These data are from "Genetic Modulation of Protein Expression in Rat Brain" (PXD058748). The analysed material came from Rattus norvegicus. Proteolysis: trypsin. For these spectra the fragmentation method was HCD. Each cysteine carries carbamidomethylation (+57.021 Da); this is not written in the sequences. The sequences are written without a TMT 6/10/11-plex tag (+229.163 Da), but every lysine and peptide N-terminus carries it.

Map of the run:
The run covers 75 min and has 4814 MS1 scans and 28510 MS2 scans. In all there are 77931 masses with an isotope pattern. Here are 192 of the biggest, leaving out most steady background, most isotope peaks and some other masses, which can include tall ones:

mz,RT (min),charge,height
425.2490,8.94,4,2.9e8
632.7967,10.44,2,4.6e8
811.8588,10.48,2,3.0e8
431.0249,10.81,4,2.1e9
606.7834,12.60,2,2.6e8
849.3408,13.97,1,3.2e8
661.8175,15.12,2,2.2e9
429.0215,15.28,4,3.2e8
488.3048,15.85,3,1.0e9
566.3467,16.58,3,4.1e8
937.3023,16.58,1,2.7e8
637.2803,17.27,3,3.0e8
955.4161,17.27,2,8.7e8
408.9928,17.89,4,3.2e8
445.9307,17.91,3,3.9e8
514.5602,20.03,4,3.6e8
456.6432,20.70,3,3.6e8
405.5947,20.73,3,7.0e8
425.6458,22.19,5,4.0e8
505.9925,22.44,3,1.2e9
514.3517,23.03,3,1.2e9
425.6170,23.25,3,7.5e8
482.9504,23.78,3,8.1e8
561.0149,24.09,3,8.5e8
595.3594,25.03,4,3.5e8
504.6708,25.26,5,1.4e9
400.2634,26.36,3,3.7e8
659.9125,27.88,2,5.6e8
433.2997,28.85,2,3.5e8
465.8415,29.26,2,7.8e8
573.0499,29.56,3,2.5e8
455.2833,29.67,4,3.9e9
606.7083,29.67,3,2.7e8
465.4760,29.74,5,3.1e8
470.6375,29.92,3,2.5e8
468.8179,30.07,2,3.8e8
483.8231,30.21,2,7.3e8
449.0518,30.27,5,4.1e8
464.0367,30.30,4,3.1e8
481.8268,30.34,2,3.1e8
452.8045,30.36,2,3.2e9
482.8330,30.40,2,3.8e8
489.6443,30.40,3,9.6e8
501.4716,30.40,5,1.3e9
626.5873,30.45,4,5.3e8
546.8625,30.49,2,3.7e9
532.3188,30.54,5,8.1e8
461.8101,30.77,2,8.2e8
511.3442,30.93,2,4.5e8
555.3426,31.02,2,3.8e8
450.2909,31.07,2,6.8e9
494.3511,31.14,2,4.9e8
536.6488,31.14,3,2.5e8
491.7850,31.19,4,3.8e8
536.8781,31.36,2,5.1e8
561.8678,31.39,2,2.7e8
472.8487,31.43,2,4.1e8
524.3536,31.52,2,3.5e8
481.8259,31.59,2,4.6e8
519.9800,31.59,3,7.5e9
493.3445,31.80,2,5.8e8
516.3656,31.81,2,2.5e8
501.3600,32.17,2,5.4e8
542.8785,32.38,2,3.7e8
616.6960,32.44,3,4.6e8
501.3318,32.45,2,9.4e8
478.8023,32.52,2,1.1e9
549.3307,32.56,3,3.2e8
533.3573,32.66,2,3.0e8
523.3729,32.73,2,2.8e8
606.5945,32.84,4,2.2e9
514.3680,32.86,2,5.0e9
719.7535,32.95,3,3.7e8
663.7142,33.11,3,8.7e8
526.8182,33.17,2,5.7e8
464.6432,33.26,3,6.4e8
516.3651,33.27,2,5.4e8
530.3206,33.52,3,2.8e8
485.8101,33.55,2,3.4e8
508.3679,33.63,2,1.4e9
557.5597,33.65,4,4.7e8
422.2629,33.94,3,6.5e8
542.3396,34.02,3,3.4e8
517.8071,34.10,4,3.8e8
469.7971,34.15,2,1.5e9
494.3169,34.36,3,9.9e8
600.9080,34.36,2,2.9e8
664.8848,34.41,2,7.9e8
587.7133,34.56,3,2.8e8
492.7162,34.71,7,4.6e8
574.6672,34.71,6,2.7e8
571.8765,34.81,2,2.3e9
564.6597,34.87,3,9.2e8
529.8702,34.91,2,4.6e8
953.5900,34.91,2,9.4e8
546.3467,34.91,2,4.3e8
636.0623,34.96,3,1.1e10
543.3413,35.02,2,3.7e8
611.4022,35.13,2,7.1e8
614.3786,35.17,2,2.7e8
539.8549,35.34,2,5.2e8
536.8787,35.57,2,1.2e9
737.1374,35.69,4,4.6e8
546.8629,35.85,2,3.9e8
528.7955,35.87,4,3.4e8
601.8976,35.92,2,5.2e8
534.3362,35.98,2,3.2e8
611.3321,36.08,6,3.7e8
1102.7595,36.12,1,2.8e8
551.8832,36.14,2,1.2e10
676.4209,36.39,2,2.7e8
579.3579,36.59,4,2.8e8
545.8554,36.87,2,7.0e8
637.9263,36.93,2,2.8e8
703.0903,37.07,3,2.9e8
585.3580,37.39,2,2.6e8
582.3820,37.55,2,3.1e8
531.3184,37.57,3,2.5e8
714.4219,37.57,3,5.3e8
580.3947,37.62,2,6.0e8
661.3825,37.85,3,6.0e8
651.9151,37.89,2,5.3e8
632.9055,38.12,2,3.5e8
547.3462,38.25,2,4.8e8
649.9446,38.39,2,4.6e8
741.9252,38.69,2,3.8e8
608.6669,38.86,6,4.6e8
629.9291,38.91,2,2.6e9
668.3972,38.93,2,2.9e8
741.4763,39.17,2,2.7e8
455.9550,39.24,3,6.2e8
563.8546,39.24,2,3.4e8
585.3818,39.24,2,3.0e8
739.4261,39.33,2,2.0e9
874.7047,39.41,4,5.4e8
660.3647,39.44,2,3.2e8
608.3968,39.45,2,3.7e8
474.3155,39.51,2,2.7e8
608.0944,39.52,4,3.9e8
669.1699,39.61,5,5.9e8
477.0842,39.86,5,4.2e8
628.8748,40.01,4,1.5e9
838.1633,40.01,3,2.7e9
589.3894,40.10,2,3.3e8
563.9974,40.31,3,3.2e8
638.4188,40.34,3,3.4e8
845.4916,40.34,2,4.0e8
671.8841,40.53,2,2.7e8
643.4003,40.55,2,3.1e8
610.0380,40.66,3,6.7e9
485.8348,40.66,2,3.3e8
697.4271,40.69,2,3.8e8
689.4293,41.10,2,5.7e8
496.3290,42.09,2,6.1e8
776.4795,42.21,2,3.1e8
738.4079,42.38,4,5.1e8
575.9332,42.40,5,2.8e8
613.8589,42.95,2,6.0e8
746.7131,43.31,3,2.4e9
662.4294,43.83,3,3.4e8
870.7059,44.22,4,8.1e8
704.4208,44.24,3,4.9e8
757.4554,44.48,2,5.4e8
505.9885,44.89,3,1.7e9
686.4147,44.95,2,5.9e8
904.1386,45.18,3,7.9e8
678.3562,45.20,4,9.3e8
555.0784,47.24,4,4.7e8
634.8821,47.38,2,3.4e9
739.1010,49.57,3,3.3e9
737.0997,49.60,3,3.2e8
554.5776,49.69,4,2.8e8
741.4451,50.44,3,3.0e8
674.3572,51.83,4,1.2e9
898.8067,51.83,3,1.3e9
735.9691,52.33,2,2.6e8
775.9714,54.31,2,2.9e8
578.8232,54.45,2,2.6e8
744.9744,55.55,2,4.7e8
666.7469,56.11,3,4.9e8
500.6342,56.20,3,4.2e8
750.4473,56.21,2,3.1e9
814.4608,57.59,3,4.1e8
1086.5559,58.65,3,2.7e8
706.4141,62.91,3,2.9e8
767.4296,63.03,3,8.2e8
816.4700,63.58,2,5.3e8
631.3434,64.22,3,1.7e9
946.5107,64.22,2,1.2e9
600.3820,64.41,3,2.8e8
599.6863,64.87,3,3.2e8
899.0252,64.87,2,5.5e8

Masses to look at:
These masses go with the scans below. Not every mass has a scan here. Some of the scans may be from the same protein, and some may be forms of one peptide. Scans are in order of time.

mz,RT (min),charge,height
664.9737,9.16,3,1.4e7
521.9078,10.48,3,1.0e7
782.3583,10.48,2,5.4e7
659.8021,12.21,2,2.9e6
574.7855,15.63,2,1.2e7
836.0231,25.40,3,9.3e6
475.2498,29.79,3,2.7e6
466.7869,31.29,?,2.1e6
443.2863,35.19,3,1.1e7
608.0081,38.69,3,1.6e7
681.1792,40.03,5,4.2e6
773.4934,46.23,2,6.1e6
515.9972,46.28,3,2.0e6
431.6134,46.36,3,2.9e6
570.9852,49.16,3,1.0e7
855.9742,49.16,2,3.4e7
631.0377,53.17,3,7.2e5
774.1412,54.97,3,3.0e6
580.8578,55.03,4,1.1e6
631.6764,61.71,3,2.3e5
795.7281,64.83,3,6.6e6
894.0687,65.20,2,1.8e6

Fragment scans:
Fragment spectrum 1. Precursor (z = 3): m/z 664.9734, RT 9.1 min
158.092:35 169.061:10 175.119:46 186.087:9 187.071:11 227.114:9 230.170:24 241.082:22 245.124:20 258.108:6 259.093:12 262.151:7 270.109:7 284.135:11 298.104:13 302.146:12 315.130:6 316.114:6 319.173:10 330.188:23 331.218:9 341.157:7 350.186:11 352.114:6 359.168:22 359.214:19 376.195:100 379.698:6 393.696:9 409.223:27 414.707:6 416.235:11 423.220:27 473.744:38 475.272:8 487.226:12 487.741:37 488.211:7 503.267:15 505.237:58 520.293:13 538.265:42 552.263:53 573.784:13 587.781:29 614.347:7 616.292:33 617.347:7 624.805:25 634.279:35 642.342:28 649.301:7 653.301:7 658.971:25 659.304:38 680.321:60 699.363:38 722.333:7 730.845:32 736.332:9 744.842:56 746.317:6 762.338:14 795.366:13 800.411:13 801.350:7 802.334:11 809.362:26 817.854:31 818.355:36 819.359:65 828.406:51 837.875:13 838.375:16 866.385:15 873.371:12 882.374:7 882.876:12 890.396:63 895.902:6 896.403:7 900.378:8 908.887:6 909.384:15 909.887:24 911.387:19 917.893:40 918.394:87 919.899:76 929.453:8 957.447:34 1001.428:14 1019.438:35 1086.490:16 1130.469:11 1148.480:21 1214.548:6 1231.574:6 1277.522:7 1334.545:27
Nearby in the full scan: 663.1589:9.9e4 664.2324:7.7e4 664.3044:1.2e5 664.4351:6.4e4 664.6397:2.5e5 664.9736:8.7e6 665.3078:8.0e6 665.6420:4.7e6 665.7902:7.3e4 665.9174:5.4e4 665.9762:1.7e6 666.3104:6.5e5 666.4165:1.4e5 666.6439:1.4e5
Fragment assignments: 175.119 -> y1; 262.151 -> y2; 319.173 -> y3; 376.195 -> y4; 505.237 -> y5; 634.279 -> y6; 762.338 -> y7; 819.359 -> y8; 890.396 -> y9; 1019.438 -> y10; 1148.480 -> y11; 1277.522 -> y12; 1334.545 -> y13; 817.854 -> y16^2; 359.214 -> b1; 416.235 -> b2; 503.267 -> b3; 330.188 -> b4^2; 423.220 -> b6^2; 487.741 -> b7^2; 552.263 -> b8^2; 587.781 -> b9^2; 1231.574 -> b10; 616.292 -> b10^2; 680.321 -> b11^2; 744.842 -> b12^2; 809.362 -> b13^2; 837.875 -> b14^2; 866.385 -> b15^2; 158.092 -> y1-NH3; 245.124 -> y2-NH3; 302.146 -> y3-NH3; 359.168 -> y4-NH3; 487.226 -> y5-H2O; 488.211 -> y5-NH3; 801.350 -> y8-H2O; 802.334 -> y8-NH3; 873.371 -> y9-NH3; 1001.428 -> y10-H2O; 1130.469 -> y11-H2O; 642.342 -> b4-NH3; 699.363 -> b5-NH3; 350.186 -> b5-NH3^2; 828.406 -> b6-NH3; 414.707 -> b6-NH3^2; 957.447 -> b7-NH3; 1086.490 -> b8-NH3; 1214.548 -> b10-NH3; 736.332 -> b12-NH3^2; 331.218 -> a1; 475.272 -> a3; 658.971 -> precursor-H2O^3; 659.304 -> precursor-NH3^3; 169.061 -> GE-H2O internal; 186.087 -> GQ internal; 187.071 -> GE internal; 241.082 -> EE-H2O internal; 258.108 -> QE internal; 259.093 -> EE internal; 298.104 -> GEE-H2O internal; 315.130 -> GQE internal; 316.114 -> GEE internal; 230.170 -> intact tag; 818.355 -> y16^2 isotope; 838.375 -> b14^2 isotope
Suggested sequence: EGSRGEEEAGQEEGGSR - 99%
From: E3 ubiquitin-protein ligase HUWE1 (Huwe1, P51593)

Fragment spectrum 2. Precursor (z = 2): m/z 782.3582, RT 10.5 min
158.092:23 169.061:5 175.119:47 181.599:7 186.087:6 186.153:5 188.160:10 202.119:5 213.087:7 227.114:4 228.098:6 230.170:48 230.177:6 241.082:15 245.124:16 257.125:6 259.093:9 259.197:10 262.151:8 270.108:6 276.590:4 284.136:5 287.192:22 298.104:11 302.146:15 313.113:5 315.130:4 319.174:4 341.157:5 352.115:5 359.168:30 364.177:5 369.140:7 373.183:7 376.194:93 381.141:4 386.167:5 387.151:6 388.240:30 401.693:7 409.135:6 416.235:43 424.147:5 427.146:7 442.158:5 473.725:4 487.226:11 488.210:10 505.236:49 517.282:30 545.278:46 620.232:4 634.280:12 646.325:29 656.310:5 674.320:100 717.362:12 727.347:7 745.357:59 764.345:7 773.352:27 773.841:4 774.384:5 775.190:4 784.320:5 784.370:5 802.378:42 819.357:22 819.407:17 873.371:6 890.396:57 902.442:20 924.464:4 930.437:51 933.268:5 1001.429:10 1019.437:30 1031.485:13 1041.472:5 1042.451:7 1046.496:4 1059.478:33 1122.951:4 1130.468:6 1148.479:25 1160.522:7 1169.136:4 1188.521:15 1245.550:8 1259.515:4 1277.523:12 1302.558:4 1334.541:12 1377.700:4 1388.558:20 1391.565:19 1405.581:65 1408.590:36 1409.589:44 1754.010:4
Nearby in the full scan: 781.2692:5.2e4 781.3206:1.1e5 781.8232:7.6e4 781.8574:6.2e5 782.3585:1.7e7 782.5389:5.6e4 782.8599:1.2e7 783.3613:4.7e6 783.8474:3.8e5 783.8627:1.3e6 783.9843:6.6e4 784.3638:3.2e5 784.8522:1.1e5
Compared with scan 1, the neutral mass is about 429.20 Da lighter. The peaks in common include that scan's y4, y5, y6, y8, y9, y10, y11 and y12. Moved by the same mass: that scan's b10 to 802.378 (b6 here).
Fragment assignments: 175.119 -> y1; 262.151 -> y2; 319.174 -> y3; 376.194 -> y4; 505.236 -> y5; 634.280 -> y6; 819.357 -> y8; 890.396 -> y9; 1019.437 -> y10; 1148.479 -> y11; 1277.523 -> y12; 287.192 -> b1; 416.235 -> b2; 545.278 -> b3; 674.320 -> b4; 745.357 -> b5; 802.378 -> b6; 930.437 -> b7; 1059.478 -> b8; 1188.521 -> b9; 1245.550 -> b10; 1302.558 -> b11; 158.092 -> y1-NH3; 245.124 -> y2-NH3; 302.146 -> y3-NH3; 359.168 -> y4-NH3; 487.226 -> y5-H2O; 488.210 -> y5-NH3; 873.371 -> y9-NH3; 1001.429 -> y10-H2O; 1130.468 -> y11-H2O; 1259.515 -> y12-H2O; 656.310 -> b4-H2O; 727.347 -> b5-H2O; 784.370 -> b6-H2O; 1041.472 -> b8-H2O; 1042.451 -> b8-NH3; 259.197 -> a1; 388.240 -> a2; 517.282 -> a3; 646.325 -> a4; 717.362 -> a5; 774.384 -> a6; 902.442 -> a7; 1031.485 -> a8; 1160.522 -> a9; 773.352 -> precursor-H2O^2; 773.841 -> precursor-NH3^2; 186.087 -> GQ internal; 241.082 -> EE-H2O internal; 257.125 -> AGQ internal; 259.093 -> EE internal; 315.130 -> GQE internal; 369.140 -> QEE-H2O internal; 386.167 -> EAGQ internal; 387.151 -> QEE internal; 230.170 -> intact tag
Suggested sequence: GEEEAGQEEGGSR - 99%
From: E3 ubiquitin-protein ligase HUWE1 (Huwe1, P51593)

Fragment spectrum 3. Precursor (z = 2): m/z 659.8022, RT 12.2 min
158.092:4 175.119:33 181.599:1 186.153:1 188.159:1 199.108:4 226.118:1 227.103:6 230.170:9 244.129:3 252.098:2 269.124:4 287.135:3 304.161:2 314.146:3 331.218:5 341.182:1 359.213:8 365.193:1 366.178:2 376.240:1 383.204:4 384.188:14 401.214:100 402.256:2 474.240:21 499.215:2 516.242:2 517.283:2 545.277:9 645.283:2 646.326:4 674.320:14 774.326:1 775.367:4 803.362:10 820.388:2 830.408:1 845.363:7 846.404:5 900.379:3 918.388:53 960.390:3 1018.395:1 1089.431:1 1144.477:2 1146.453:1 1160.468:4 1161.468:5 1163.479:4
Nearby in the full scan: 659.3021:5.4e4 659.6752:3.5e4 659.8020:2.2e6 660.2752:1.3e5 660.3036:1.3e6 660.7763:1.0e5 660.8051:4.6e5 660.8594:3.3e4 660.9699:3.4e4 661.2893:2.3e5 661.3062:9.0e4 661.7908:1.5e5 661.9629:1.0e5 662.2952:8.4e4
Fragment assignments: 175.119 -> y1; 304.161 -> y2; 401.214 -> y3; 516.242 -> y4; 645.283 -> y5; 774.326 -> y6; 845.363 -> y7; 960.390 -> y8; 359.213 -> b1; 474.240 -> b2; 545.277 -> b3; 674.320 -> b4; 803.362 -> b5; 918.388 -> b6; 1144.477 -> b8; 158.092 -> y1-NH3; 287.135 -> y2-NH3; 383.204 -> y3-H2O; 384.188 -> y3-NH3; 499.215 -> y4-NH3; 900.379 -> b6-H2O; 331.218 -> a1; 517.283 -> a3; 646.326 -> a4; 775.367 -> a5; 199.108 -> PE-CO internal; 227.103 -> PE internal; 230.170 -> intact tag
Suggested sequence: EDAEEDPER - 99%
From: Nuclear pore complex protein Nup107 (Nup107, P52590)

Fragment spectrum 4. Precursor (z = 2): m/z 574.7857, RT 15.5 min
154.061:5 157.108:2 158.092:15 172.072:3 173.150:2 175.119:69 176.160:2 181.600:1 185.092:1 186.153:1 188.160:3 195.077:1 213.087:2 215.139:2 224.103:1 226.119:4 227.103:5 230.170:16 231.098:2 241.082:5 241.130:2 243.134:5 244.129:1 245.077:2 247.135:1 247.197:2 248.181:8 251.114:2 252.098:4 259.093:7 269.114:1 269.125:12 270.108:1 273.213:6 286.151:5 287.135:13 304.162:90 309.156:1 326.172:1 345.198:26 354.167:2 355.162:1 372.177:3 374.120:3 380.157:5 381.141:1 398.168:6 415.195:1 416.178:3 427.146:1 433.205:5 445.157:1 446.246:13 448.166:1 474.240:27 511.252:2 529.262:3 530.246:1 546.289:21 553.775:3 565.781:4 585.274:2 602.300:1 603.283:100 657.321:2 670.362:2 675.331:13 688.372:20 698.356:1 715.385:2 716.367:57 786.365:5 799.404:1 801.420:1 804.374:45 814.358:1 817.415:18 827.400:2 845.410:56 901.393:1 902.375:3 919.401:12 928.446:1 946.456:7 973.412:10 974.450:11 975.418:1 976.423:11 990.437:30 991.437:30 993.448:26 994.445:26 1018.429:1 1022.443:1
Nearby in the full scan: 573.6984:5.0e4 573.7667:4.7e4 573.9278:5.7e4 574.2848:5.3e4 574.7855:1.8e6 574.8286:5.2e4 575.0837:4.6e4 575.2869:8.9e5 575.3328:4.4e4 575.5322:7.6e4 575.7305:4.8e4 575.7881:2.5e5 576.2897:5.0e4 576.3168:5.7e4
Fragment assignments: 175.119 -> y1; 304.162 -> y2; 433.205 -> y3; 546.289 -> y4; 675.331 -> y5; 804.374 -> y6; 345.198 -> b1; 474.240 -> b2; 603.283 -> b3; 716.367 -> b4; 845.410 -> b5; 974.450 -> b6; 157.108 -> y1-H2O; 158.092 -> y1-NH3; 286.151 -> y2-H2O; 287.135 -> y2-NH3; 415.195 -> y3-H2O; 416.178 -> y3-NH3; 529.262 -> y4-NH3; 657.321 -> y5-H2O; 786.365 -> y6-H2O; 585.274 -> b3-H2O; 698.356 -> b4-H2O; 827.400 -> b5-H2O; 446.246 -> a2; 688.372 -> a4; 817.415 -> a5; 946.456 -> a6; 565.781 -> precursor-H2O^2; 215.139 -> EL-CO internal; 231.098 -> EE-CO internal; 241.082 -> EE-H2O internal; 243.134 -> EL internal; 259.093 -> EE internal; 354.167 -> EEL-H2O internal; 372.177 -> EEL internal; 230.170 -> intact tag
Suggested sequence: DEELEER - 99%
From: E3 ubiquitin-protein ligase HUWE1 (Huwe1, P51593) (or a close relative)

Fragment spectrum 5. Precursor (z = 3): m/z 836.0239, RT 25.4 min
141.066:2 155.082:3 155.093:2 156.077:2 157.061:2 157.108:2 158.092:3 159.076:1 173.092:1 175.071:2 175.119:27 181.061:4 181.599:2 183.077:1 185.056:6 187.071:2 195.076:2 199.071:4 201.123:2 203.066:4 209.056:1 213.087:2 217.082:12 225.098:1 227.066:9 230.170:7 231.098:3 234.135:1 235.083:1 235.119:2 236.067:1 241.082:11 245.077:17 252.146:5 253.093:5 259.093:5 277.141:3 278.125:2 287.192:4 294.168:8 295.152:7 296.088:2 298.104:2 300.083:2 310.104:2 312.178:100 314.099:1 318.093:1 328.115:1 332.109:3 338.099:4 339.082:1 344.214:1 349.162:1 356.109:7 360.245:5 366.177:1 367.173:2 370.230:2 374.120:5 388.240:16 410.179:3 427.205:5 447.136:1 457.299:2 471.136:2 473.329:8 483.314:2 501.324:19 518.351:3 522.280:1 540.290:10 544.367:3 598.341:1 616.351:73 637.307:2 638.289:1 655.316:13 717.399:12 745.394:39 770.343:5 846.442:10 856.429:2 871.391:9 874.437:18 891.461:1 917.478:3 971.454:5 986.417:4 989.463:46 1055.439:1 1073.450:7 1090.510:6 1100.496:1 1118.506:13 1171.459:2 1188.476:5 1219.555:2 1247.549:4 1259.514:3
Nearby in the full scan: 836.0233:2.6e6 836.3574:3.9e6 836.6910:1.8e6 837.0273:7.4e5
Fragment assignments: 175.119 -> y1; 312.178 -> y2; 427.205 -> y3; 540.290 -> y4; 655.316 -> y5; 770.343 -> y6; 871.391 -> y7; 986.417 -> y8; 1073.450 -> y9; 1188.476 -> y10; 1259.514 -> y11; 287.192 -> b1; 388.240 -> b2; 501.324 -> b3; 616.351 -> b4; 745.394 -> b5; 874.437 -> b6; 989.463 -> b7; 1118.506 -> b8; 1247.549 -> b9; 157.108 -> y1-H2O; 158.092 -> y1-NH3; 294.168 -> y2-H2O; 295.152 -> y2-NH3; 410.179 -> y3-NH3; 522.280 -> y4-H2O; 637.307 -> y5-H2O; 638.289 -> y5-NH3; 1055.439 -> y9-H2O; 1171.459 -> y10-NH3; 370.230 -> b2-H2O; 483.314 -> b3-H2O; 598.341 -> b4-H2O; 856.429 -> b6-H2O; 971.454 -> b7-H2O; 1100.496 -> b8-H2O; 360.245 -> a2; 473.329 -> a3; 717.399 -> a5; 846.442 -> a6; 1090.510 -> a8; 1219.555 -> a9; 159.076 -> AD-CO internal; 175.071 -> DS-CO internal; 185.056 -> DS-H2O internal; 187.071 -> AD internal; 199.071 -> DT-H2O internal; 203.066 -> DS internal; 217.082 -> DT internal; 225.098 -> DH-CO internal; 227.066 -> DE-H2O internal; 231.098 -> EE-CO internal; 241.082 -> EE-H2O internal; 245.077 -> DE internal; 253.093 -> DH internal; 259.093 -> EE internal; 300.083 -> DSD-H2O internal; 314.099 -> DTD-H2O internal; 318.093 -> DSD internal; 332.109 -> DTD internal; 356.109 -> DEE-H2O internal; 366.177 -> IDH internal; 374.120 -> DEE internal; 447.136 -> DTDD internal; 230.170 -> intact tag
Suggested sequence: GTLDEEDEEADSDTDDIDHR - 99%
From: GPN-loop GTPase (Gpn1, A0A8I6ATM7)

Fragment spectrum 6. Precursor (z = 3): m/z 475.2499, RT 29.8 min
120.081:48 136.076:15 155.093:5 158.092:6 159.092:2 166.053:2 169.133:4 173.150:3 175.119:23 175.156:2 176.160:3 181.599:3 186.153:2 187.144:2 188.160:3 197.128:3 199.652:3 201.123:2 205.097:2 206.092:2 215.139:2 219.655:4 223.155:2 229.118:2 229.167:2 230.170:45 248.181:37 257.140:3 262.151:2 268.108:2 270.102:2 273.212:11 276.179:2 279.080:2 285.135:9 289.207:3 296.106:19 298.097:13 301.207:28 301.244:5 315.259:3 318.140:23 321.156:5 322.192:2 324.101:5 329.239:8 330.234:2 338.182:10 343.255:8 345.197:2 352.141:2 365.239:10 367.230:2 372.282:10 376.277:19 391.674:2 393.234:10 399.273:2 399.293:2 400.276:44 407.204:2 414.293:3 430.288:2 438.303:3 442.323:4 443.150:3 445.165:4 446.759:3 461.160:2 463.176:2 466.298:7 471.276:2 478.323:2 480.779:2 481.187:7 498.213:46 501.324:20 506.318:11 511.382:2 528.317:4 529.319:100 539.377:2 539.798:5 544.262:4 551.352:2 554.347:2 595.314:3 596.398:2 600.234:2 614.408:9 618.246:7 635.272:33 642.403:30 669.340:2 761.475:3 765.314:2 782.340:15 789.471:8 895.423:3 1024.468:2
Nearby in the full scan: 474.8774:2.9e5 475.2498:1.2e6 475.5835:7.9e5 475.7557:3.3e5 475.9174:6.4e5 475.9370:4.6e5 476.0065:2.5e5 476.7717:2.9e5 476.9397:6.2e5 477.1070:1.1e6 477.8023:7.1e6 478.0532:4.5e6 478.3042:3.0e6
Fragment assignments: 175.119 -> y1; 338.182 -> y2; 498.213 -> y3; 635.272 -> y4; 318.140 -> y4^2; 782.340 -> y5; 391.674 -> y5^2; 895.423 -> y6; 1024.468 -> y7; 301.207 -> b1; 400.276 -> b2; 529.319 -> b3; 642.403 -> b4; 789.471 -> b5; 158.092 -> y1-NH3; 321.156 -> y2-NH3; 481.187 -> y3-NH3; 618.246 -> y4-NH3; 765.314 -> y5-NH3; 273.212 -> a1; 372.282 -> a2; 501.324 -> a3; 614.408 -> a4; 761.475 -> a5; 201.123 -> VE-CO internal; 229.118 -> VE internal; 257.140 -> FH-CO internal; 270.102 -> HC-CO internal; 285.135 -> FH internal; 296.106 -> CY-CO internal; 298.097 -> HC internal; 324.101 -> CY internal; 445.165 -> FHC internal; 461.160 -> HCY internal; 120.081 -> imm F; 136.076 -> imm Y; 230.170 -> intact tag
Suggested sequence: AVELFHCYR - 99%
From: Tyrosine-protein phosphatase non-receptor type 9 (Ptpn9, Q641Z2)

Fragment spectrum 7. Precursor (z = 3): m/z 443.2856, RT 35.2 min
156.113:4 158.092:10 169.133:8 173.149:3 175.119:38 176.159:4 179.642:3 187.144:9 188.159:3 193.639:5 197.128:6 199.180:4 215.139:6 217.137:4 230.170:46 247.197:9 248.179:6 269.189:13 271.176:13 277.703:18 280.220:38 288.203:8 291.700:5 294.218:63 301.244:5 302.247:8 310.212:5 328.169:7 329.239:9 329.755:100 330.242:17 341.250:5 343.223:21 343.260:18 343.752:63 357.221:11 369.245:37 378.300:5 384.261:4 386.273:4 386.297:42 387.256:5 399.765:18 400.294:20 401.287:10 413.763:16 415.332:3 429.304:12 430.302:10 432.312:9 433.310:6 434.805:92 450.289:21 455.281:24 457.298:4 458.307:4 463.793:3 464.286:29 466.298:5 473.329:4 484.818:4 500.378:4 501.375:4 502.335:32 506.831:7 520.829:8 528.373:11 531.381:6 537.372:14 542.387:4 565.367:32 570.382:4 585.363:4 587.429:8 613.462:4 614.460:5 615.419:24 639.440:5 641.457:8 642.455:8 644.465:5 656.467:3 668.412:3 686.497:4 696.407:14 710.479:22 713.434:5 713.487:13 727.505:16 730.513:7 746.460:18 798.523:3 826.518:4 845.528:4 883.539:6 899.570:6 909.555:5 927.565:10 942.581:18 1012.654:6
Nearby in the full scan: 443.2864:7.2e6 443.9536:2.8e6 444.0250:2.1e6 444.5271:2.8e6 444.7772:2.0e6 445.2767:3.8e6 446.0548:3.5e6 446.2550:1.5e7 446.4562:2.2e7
Fragment assignments: 175.119 -> y1; 288.203 -> y2; 401.287 -> y3; 502.335 -> y4; 615.419 -> y5; 746.460 -> y6; 845.528 -> y7; 942.581 -> y8; 386.273 -> b1; 193.639 -> b1^2; 291.700 -> b3^2; 713.434 -> b4; 357.221 -> b4^2; 826.518 -> b5; 413.763 -> b5^2; 927.565 -> b6; 464.286 -> b6^2; 520.829 -> b7^2; 158.092 -> y1-NH3; 271.176 -> y2-NH3; 384.261 -> y3-NH3; 466.298 -> b2-NH3; 565.367 -> b3-NH3; 696.407 -> b4-NH3; 909.555 -> b6-H2O; 455.281 -> b6-H2O^2; 798.523 -> a5; 899.570 -> a6; 328.169 -> PVM internal; 230.170 -> intact tag
Suggested sequence: RPVMLTLLR - 99%
From: E3 ubiquitin-protein ligase HUWE1 (Huwe1, P51593)

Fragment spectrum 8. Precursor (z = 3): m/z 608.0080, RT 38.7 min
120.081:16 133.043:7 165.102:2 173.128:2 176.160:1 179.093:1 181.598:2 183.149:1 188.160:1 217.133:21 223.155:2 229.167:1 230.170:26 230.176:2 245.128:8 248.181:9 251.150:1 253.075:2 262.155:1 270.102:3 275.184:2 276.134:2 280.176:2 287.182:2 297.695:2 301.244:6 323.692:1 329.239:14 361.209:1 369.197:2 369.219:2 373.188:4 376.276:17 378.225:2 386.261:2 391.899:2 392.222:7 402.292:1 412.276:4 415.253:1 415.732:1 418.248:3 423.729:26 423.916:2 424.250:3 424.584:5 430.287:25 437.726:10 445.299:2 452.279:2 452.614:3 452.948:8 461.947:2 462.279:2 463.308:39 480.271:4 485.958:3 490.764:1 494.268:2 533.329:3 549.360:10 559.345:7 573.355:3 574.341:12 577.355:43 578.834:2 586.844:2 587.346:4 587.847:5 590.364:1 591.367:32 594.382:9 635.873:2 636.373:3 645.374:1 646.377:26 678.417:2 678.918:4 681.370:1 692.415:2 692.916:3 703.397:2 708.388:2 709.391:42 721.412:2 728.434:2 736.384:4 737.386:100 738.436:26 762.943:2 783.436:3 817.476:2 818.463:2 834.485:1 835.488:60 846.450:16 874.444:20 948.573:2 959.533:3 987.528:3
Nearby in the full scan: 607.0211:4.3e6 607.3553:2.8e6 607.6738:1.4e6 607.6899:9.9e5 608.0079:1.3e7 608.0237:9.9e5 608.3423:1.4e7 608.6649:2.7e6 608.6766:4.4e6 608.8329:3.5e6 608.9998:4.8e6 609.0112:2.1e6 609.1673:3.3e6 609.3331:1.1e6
Fragment assignments: 376.276 -> y1; 463.308 -> y2; 591.367 -> y3; 738.436 -> y4; 835.488 -> y5; 418.248 -> y5^2; 948.573 -> y6; 329.239 -> b1; 430.287 -> b2; 577.355 -> b3; 737.386 -> b4; 874.444 -> b5; 437.726 -> b5^2; 987.528 -> b6; 494.268 -> b6^2; 445.299 -> y2-H2O; 223.155 -> y2-H2O^2; 573.355 -> y3-H2O; 574.341 -> y3-NH3; 287.182 -> y3-H2O^2; 721.412 -> y4-NH3; 361.209 -> y4-NH3^2; 817.476 -> y5-H2O; 818.463 -> y5-NH3; 412.276 -> b2-H2O; 559.345 -> b3-H2O; 301.244 -> a1; 402.292 -> a2; 549.360 -> a3; 709.391 -> a4; 846.450 -> a5; 959.533 -> a6; 217.133 -> PF-CO internal; 245.128 -> PF internal; 251.150 -> HL internal; 276.134 -> FQ internal; 373.188 -> PFQ internal; 120.081 -> imm F; 133.043 -> imm C(cam); 230.170 -> intact tag
Suggested sequence: VTFCHLPFQSK - 99%
From: Syntaxin-binding protein 5 (Stxbp5, Q9WU70)

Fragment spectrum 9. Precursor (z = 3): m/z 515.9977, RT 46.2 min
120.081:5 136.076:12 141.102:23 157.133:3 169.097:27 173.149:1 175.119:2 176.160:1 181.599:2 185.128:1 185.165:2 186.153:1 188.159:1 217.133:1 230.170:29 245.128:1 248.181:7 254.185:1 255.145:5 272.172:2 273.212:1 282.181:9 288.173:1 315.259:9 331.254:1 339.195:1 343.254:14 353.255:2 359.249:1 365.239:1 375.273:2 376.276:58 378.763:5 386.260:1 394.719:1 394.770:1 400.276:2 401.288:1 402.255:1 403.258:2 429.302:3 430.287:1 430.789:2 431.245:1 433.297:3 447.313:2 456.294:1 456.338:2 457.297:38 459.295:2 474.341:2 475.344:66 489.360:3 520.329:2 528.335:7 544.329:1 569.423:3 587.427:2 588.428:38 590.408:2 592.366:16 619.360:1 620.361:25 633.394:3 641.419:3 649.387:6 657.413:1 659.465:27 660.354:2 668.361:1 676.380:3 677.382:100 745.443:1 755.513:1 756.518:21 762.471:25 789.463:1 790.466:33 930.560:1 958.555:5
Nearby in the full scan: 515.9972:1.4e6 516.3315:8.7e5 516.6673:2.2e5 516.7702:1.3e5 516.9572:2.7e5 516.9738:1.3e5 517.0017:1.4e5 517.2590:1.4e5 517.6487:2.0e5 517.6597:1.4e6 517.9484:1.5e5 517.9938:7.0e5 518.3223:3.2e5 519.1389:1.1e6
Fragment assignments: 376.276 -> y1; 475.344 -> y2; 588.428 -> y3; 659.465 -> y4; 756.518 -> y5; 378.763 -> y5^2; 343.254 -> b1; 457.297 -> b2; 620.361 -> b3; 677.382 -> b4; 790.466 -> b5; 958.555 -> b7; 359.249 -> y1-NH3; 660.354 -> b4-NH3; 315.259 -> a1; 429.302 -> a2; 592.366 -> a3; 649.387 -> a4; 762.471 -> a5; 930.560 -> a7; 141.102 -> PA-CO internal; 157.133 -> AI-CO internal; 169.097 -> PA internal; 185.128 -> AI internal; 282.181 -> IPA internal; 136.076 -> imm Y; 230.170 -> intact tag
Suggested sequence: LNYGIPAIVK - 99%
From: Junction plakoglobin (Jup, Q6P0K8)

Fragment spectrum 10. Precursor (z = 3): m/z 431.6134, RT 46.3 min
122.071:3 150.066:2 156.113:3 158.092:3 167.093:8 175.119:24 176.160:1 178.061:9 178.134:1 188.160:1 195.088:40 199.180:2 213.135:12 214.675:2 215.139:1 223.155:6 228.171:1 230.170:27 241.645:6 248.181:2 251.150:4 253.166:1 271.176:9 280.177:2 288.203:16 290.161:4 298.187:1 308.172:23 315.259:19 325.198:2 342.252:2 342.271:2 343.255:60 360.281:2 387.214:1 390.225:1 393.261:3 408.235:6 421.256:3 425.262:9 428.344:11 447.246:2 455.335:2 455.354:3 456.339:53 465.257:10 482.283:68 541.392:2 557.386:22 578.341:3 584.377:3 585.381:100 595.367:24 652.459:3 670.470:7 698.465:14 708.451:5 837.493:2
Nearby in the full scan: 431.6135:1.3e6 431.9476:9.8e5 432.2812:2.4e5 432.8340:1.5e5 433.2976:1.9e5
Fragment assignments: 175.119 -> y1; 288.203 -> y2; 425.262 -> y3; 213.135 -> y3^2; 482.283 -> y4; 241.645 -> y4^2; 595.367 -> y5; 298.187 -> y5^2; 708.451 -> y6; 837.493 -> y7; 343.255 -> b1; 456.339 -> b2; 585.381 -> b3; 698.465 -> b4; 158.092 -> y1-NH3; 271.176 -> y2-NH3; 408.235 -> y3-NH3; 465.257 -> y4-NH3; 578.341 -> y5-NH3; 315.259 -> a1; 428.344 -> a2; 557.386 -> a3; 670.470 -> a4; 167.093 -> GH-CO internal; 195.088 -> GH internal; 223.155 -> HI-CO internal; 251.150 -> HI internal; 308.172 -> IGH internal; 421.256 -> LIGH internal; 230.170 -> intact tag
Suggested sequence: LIELIGHIR - 99%
From: Major facilitator superfamily domain-containing protein 6 (Mfsd6, A6INV8)

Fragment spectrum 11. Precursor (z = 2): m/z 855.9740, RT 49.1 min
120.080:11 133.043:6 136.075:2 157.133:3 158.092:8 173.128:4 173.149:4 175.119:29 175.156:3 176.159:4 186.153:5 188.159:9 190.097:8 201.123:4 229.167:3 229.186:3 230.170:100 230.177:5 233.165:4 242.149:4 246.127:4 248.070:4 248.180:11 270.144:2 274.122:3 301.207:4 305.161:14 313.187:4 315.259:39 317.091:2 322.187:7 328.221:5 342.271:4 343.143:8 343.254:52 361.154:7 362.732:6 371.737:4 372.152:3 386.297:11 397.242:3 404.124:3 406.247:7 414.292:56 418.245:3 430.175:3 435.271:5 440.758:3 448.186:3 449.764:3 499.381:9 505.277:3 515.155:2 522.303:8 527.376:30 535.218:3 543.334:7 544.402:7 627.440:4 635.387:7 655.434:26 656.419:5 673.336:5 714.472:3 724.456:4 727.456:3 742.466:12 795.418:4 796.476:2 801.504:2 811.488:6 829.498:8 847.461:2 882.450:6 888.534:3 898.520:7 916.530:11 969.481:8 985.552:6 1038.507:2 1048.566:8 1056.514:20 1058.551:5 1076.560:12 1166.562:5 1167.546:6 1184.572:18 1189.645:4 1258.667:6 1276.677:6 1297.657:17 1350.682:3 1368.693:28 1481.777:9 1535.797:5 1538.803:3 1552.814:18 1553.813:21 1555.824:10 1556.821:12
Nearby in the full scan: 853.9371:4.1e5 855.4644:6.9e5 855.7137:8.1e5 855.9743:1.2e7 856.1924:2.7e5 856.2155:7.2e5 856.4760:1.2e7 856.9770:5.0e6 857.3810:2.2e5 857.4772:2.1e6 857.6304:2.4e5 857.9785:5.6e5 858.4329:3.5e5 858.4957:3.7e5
Fragment assignments: 175.119 -> y1; 322.187 -> y2; 435.271 -> y3; 522.303 -> y4; 635.387 -> y5; 795.418 -> y6; 882.450 -> y7; 969.481 -> y8; 1056.514 -> y9; 1184.572 -> y10; 1297.657 -> y11; 1368.693 -> y12; 343.254 -> b1; 414.292 -> b2; 527.376 -> b3; 655.434 -> b4; 742.466 -> b5; 829.498 -> b6; 916.530 -> b7; 1076.560 -> b8; 1189.645 -> b9; 1276.677 -> b10; 158.092 -> y1-NH3; 305.161 -> y2-NH3; 418.245 -> y3-NH3; 505.277 -> y4-NH3; 1038.507 -> y9-H2O; 1166.562 -> y10-H2O; 1167.546 -> y10-NH3; 1350.682 -> y12-H2O; 724.456 -> b5-H2O; 811.488 -> b6-H2O; 898.520 -> b7-H2O; 1058.551 -> b8-H2O; 1258.667 -> b10-H2O; 315.259 -> a1; 386.297 -> a2; 499.381 -> a3; 627.440 -> a4; 714.472 -> a5; 801.504 -> a6; 888.534 -> a7; 1048.566 -> a8; 847.461 -> precursor-NH3^2; 173.128 -> LS-CO internal; 201.123 -> LS internal; 242.149 -> LQ internal; 246.127 -> CL-CO internal; 248.070 -> SC internal; 274.122 -> CL internal; 313.187 -> ALQ internal; 343.143 -> SCL-H2O internal; 361.154 -> SCL internal; 448.186 -> SSCL internal; 120.080 -> imm F; 133.043 -> imm C(cam); 230.170 -> intact tag
Suggested sequence: LALQSSSCLSLFR - 99%
From: Nck-associated protein 1 (Nckap1, P55161)

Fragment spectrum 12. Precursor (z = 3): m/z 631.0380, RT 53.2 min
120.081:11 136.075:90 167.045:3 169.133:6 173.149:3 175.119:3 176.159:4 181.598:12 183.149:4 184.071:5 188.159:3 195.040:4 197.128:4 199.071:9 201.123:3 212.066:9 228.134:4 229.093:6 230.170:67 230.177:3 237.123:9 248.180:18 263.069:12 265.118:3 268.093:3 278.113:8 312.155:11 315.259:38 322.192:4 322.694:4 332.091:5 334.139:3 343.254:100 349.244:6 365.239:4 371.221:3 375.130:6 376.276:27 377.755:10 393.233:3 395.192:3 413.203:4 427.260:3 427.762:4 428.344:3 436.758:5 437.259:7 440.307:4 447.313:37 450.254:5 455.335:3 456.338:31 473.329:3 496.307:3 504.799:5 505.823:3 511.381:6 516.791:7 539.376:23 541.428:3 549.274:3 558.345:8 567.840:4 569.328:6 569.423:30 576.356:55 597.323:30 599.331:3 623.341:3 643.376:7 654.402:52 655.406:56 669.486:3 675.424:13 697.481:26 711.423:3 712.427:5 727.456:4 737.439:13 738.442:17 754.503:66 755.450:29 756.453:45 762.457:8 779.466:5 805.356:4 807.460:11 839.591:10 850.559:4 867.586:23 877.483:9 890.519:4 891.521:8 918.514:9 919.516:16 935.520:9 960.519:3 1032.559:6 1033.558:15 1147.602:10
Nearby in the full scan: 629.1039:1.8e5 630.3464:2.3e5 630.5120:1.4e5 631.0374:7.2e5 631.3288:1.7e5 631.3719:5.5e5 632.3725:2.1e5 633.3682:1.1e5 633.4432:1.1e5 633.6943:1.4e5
Fragment assignments: 376.276 -> y1; 447.313 -> y2; 576.356 -> y3; 675.424 -> y4; 762.457 -> y5; 877.483 -> y6; 343.254 -> b1; 456.338 -> b2; 569.423 -> b3; 697.481 -> b4; 754.503 -> b5; 867.586 -> b6; 558.345 -> y3-H2O; 960.519 -> y7-CH4SO; 850.559 -> b6-NH3; 315.259 -> a1; 428.344 -> a2; 541.428 -> a3; 669.486 -> a4; 839.591 -> a6; 230.170 -> intact tag
Suggested sequence: LLLQGLM[Oxidation]DSVEAK - 99%
From: Ecm29 proteasome adaptor and scaffold (Ecpas, A0A8I6A123)

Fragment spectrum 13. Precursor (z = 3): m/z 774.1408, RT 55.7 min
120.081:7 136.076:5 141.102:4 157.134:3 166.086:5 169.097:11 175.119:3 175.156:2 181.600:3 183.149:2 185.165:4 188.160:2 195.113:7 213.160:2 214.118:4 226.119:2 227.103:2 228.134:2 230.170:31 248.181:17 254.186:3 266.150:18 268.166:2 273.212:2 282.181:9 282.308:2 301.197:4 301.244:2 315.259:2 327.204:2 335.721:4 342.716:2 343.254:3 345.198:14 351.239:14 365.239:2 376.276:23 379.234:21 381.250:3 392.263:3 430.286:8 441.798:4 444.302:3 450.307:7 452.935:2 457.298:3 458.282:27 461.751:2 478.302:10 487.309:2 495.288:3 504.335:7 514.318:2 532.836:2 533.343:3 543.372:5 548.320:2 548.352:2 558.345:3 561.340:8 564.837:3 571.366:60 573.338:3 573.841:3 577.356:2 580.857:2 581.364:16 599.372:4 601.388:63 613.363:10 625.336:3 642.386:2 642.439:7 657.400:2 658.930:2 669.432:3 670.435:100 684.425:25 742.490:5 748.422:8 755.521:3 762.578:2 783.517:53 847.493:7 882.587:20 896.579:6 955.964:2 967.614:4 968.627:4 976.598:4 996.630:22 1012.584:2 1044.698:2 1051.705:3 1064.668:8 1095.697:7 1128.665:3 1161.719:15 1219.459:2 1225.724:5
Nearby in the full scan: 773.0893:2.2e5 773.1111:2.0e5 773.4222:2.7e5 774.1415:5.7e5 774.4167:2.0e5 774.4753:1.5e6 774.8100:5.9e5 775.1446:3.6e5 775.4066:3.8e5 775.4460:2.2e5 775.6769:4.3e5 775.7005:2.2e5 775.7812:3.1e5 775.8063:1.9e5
Fragment assignments: 376.276 -> y1; 504.335 -> y2; 601.388 -> y3; 301.197 -> y3^2; 748.422 -> y4; 847.493 -> y5; 1128.665 -> y8; 564.837 -> y8^2; 1225.724 -> y9; 613.363 -> y9^2; 345.198 -> b1; 458.282 -> b2; 571.366 -> b3; 670.435 -> b4; 783.517 -> b5; 882.587 -> b6; 996.630 -> b7; 1095.697 -> b8; 487.309 -> y2-NH3; 684.425 -> y4-CH4SO; 896.579 -> y6-CH4SO; 967.614 -> y7-CH4SO; 1064.668 -> y8-CH4SO; 532.836 -> y8-CH4SO^2; 1161.719 -> y9-CH4SO; 581.364 -> y9-CH4SO^2; 430.286 -> a2; 543.372 -> a3; 642.439 -> a4; 755.521 -> a5; 141.102 -> PA-CO internal; 169.097 -> PA internal; 185.165 -> IV-CO internal; 195.113 -> PP internal; 213.160 -> IV internal; 214.118 -> VN internal; 226.119 -> PQ internal; 266.150 -> PPA internal; 282.181 -> PAI internal; 327.204 -> IVN internal; 379.234 -> PPAI internal; 381.250 -> PAIV internal; 478.302 -> PPAIV internal; 625.336 -> PPAIVM[Oxidation] internal; 230.170 -> intact tag; 533.343 -> y8-CH4SO^2 isotope
Suggested sequence: DIIVIVNVPPAIVM[Oxidation]PQK - 99%
From: Neural cell adhesion molecule 2 (Ncam2, Q6RKB3)

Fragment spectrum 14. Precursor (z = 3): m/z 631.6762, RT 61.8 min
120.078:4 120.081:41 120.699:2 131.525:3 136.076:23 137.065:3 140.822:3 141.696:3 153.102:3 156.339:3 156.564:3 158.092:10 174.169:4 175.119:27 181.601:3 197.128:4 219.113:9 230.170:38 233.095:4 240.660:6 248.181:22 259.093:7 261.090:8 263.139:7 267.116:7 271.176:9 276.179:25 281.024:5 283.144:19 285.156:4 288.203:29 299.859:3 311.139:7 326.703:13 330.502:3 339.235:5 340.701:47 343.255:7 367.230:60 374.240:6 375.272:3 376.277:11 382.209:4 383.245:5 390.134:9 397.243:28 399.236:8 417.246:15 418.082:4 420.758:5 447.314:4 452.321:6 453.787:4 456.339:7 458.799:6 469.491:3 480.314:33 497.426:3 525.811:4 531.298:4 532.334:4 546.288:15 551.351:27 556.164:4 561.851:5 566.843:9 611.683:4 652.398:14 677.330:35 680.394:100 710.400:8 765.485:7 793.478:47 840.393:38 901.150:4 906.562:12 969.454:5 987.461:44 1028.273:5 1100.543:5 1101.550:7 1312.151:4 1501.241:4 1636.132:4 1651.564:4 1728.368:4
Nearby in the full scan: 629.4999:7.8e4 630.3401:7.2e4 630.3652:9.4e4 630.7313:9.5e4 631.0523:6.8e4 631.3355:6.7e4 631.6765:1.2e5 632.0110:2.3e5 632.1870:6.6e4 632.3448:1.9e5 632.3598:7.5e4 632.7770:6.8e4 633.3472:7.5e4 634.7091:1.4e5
Fragment assignments: 175.119 -> y1; 288.203 -> y2; 417.246 -> y3; 546.288 -> y4; 677.330 -> y5; 840.393 -> y6; 987.461 -> y7; 1100.543 -> y8; 367.230 -> b1; 480.314 -> b2; 240.660 -> b2^2; 551.351 -> b3; 276.179 -> b3^2; 680.394 -> b4; 340.701 -> b4^2; 793.478 -> b5; 397.243 -> b5^2; 906.562 -> b6; 453.787 -> b6^2; 158.092 -> y1-NH3; 271.176 -> y2-NH3; 399.236 -> y3-H2O; 969.454 -> y7-H2O; 339.235 -> a1; 452.321 -> a2; 652.398 -> a4; 765.485 -> a5; 233.095 -> ME-CO internal; 259.093 -> EE internal; 261.090 -> ME internal; 283.144 -> FY-CO internal; 311.139 -> FY internal; 390.134 -> MEE internal; 120.081 -> imm F; 136.076 -> imm Y; 230.170 -> intact tag; 1101.550 -> y8 isotope
Suggested sequence: HIAELIFYMEELR - 99%
From: Nck-associated protein 1 (Nckap1, P55161)

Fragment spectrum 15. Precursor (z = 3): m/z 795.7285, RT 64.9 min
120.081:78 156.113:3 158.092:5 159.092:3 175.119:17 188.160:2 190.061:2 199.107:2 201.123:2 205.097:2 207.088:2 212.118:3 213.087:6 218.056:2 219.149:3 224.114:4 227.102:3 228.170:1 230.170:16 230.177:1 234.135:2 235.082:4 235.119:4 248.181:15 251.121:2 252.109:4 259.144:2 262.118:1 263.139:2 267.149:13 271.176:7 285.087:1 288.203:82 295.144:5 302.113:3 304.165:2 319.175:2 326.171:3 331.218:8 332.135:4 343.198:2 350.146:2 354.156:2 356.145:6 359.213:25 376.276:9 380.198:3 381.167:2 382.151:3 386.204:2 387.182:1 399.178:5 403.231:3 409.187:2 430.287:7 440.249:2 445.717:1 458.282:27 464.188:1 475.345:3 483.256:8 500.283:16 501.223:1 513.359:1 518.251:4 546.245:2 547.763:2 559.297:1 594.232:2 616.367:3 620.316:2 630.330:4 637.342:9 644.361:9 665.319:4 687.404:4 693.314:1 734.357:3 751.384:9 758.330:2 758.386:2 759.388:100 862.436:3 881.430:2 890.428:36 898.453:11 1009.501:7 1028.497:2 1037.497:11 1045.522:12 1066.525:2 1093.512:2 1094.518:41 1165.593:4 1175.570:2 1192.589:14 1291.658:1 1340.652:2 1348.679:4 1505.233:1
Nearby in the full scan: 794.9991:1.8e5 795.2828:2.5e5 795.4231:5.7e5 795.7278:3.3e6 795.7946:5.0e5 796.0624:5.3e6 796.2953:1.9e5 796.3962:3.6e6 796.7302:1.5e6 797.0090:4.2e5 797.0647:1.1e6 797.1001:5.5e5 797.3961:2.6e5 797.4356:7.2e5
Fragment assignments: 175.119 -> y1; 288.203 -> y2; 403.231 -> y3; 500.283 -> y4; 637.342 -> y5; 319.175 -> y5^2; 751.384 -> y6; 898.453 -> y7; 1045.522 -> y8; 1192.589 -> y9; 1291.658 -> y10; 1348.679 -> y11; 359.213 -> b1; 458.282 -> b2; 644.361 -> b3; 759.388 -> b4; 890.428 -> b5; 1037.497 -> b6; 1094.518 -> b7; 1340.652 -> b9; 158.092 -> y1-NH3; 271.176 -> y2-NH3; 386.204 -> y3-NH3; 483.256 -> y4-NH3; 620.316 -> y5-NH3; 734.357 -> y6-NH3; 881.430 -> y7-NH3; 1028.497 -> y8-NH3; 1175.570 -> b8-H2O; 331.218 -> a1; 430.287 -> a2; 616.367 -> a3; 862.436 -> a5; 1009.501 -> a6; 1066.525 -> a7; 205.097 -> FG internal; 213.087 -> PD internal; 224.114 -> NH-CO internal; 235.119 -> HP internal; 252.109 -> NH internal; 262.118 -> FN internal; 267.149 -> FF-CO internal; 295.144 -> FF internal; 302.113 -> WD internal; 304.165 -> FGV internal; 326.171 -> PDL internal; 350.146 -> HPD internal; 399.178 -> FNH internal; 409.187 -> FFN internal; 464.188 -> NHPD internal; 546.245 -> FFNH internal; 120.081 -> imm F; 159.092 -> imm W; 230.170 -> intact tag
Suggested sequence: EVWDMFGVFFFNHPDLR - 99%
From: NADH dehydrogenase [ubiquinone] iron-sulfur protein 3, mitochondrial (Ndufs3, D3ZG43)

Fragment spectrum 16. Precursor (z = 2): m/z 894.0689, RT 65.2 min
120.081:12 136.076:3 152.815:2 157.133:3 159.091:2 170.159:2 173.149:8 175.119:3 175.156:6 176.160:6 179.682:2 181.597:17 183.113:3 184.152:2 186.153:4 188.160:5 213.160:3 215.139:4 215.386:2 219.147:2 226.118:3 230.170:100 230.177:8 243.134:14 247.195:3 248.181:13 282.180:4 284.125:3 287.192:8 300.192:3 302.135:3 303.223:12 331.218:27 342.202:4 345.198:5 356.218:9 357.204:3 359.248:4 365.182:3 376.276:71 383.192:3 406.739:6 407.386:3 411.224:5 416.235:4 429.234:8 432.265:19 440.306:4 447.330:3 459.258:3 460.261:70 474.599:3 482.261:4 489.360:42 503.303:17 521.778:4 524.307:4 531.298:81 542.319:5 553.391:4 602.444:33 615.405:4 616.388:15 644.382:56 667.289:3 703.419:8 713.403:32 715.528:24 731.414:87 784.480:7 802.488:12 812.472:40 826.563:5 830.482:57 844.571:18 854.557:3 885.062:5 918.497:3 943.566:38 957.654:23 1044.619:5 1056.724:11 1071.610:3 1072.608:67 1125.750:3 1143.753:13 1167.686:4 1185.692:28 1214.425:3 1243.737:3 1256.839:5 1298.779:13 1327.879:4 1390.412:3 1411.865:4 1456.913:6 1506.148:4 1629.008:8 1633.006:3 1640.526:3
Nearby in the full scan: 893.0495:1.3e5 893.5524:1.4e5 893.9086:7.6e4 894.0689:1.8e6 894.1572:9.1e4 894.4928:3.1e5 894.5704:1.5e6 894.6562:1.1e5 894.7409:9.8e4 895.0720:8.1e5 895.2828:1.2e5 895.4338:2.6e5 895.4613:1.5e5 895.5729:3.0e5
Fragment assignments: 376.276 -> y1; 489.360 -> y2; 602.444 -> y3; 715.528 -> y4; 844.571 -> y5; 957.654 -> y6; 1056.724 -> y7; 1143.753 -> y8; 1256.839 -> y9; 1327.879 -> y10; 1456.913 -> y11; 331.218 -> b1; 460.261 -> b2; 531.298 -> b3; 644.382 -> b4; 731.414 -> b5; 830.482 -> b6; 943.566 -> b7; 1072.608 -> b8; 1185.692 -> b9; 1298.779 -> b10; 1411.865 -> b11; 359.248 -> y1-NH3; 826.563 -> y5-H2O; 1125.750 -> y8-H2O; 713.403 -> b5-H2O; 812.472 -> b6-H2O; 1167.686 -> b9-H2O; 303.223 -> a1; 432.265 -> a2; 503.303 -> a3; 616.388 -> a4; 703.419 -> a5; 802.488 -> a6; 1044.619 -> a8; 885.062 -> precursor-H2O^2; 213.160 -> VI internal; 215.139 -> IE-CO internal; 243.134 -> IE internal; 282.180 -> LSV-H2O internal; 300.192 -> LSV internal; 342.202 -> VIE internal; 356.218 -> IEL internal; 429.234 -> SVIE internal; 230.170 -> intact tag
Suggested sequence: TEALSVIELLLK - 99%
From: Ecm29 proteasome adaptor and scaffold (Ecpas, A0A8I6A123)

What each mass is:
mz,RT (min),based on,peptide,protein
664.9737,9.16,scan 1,EGSRGEEEAGQEEGGSR,Huwe1
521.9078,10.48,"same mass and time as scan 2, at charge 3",GEEEAGQEEGGSR,Huwe1
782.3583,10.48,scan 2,GEEEAGQEEGGSR,Huwe1
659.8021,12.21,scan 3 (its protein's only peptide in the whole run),EDAEEDPER,Nup107 (rests on one peptide)
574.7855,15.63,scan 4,DEELEER,Huwe1 (or a close relative)
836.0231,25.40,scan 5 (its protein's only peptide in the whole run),GTLDEEDEEADSDTDDIDHR,Gpn1 (rests on one peptide)
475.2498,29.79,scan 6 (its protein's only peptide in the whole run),AVELFHCYR,Ptpn9 (rests on one peptide)
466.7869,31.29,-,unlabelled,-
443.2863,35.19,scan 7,RPVMLTLLR,Huwe1
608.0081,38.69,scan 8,VTFCHLPFQSK,Stxbp5
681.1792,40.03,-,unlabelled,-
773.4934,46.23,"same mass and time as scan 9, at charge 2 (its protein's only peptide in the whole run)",LNYGIPAIVK,Jup (rests on one peptide)
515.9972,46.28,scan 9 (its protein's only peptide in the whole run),LNYGIPAIVK,Jup (rests on one peptide)
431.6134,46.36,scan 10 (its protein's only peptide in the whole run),LIELIGHIR,Mfsd6 (rests on one peptide)
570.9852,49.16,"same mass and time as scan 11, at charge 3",LALQSSSCLSLFR,Nckap1
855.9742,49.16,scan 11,LALQSSSCLSLFR,Nckap1
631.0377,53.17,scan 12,LLLQGLM[Oxidation]DSVEAK,Ecpas
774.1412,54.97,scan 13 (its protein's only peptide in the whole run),DIIVIVNVPPAIVM[Oxidation]PQK,Ncam2 (rests on one peptide)
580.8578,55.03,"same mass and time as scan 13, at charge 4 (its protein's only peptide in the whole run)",DIIVIVNVPPAIVM[Oxidation]PQK,Ncam2 (rests on one peptide)
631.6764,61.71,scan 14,HIAELIFYMEELR,Nckap1
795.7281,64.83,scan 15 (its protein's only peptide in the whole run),EVWDMFGVFFFNHPDLR,Ndufs3 (rests on one peptide)
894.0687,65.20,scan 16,TEALSVIELLLK,Ecpas

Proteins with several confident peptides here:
- Scans 1, 2, 4 and 7: 4 peptides of E3 ubiquitin-protein ligase HUWE1 (Huwe1, P51593). These scans cover residues 1372-1388, 1752-1760 and 2760-2766 of its 4454 residues. 1 of the peptides could also come from a close relative.
- Scans 11 and 14: 2 peptides of Nck-associated protein 1 (Nckap1, P55161). These scans cover residues 285-297 and 404-416 of its 1128 residues.
- Scans 12 and 16: 2 peptides of Ecm29 proteasome adaptor and scaffold (Ecpas, A0A8I6A123). These scans cover residues 919-931 and 1824-1835 of its 1884 residues.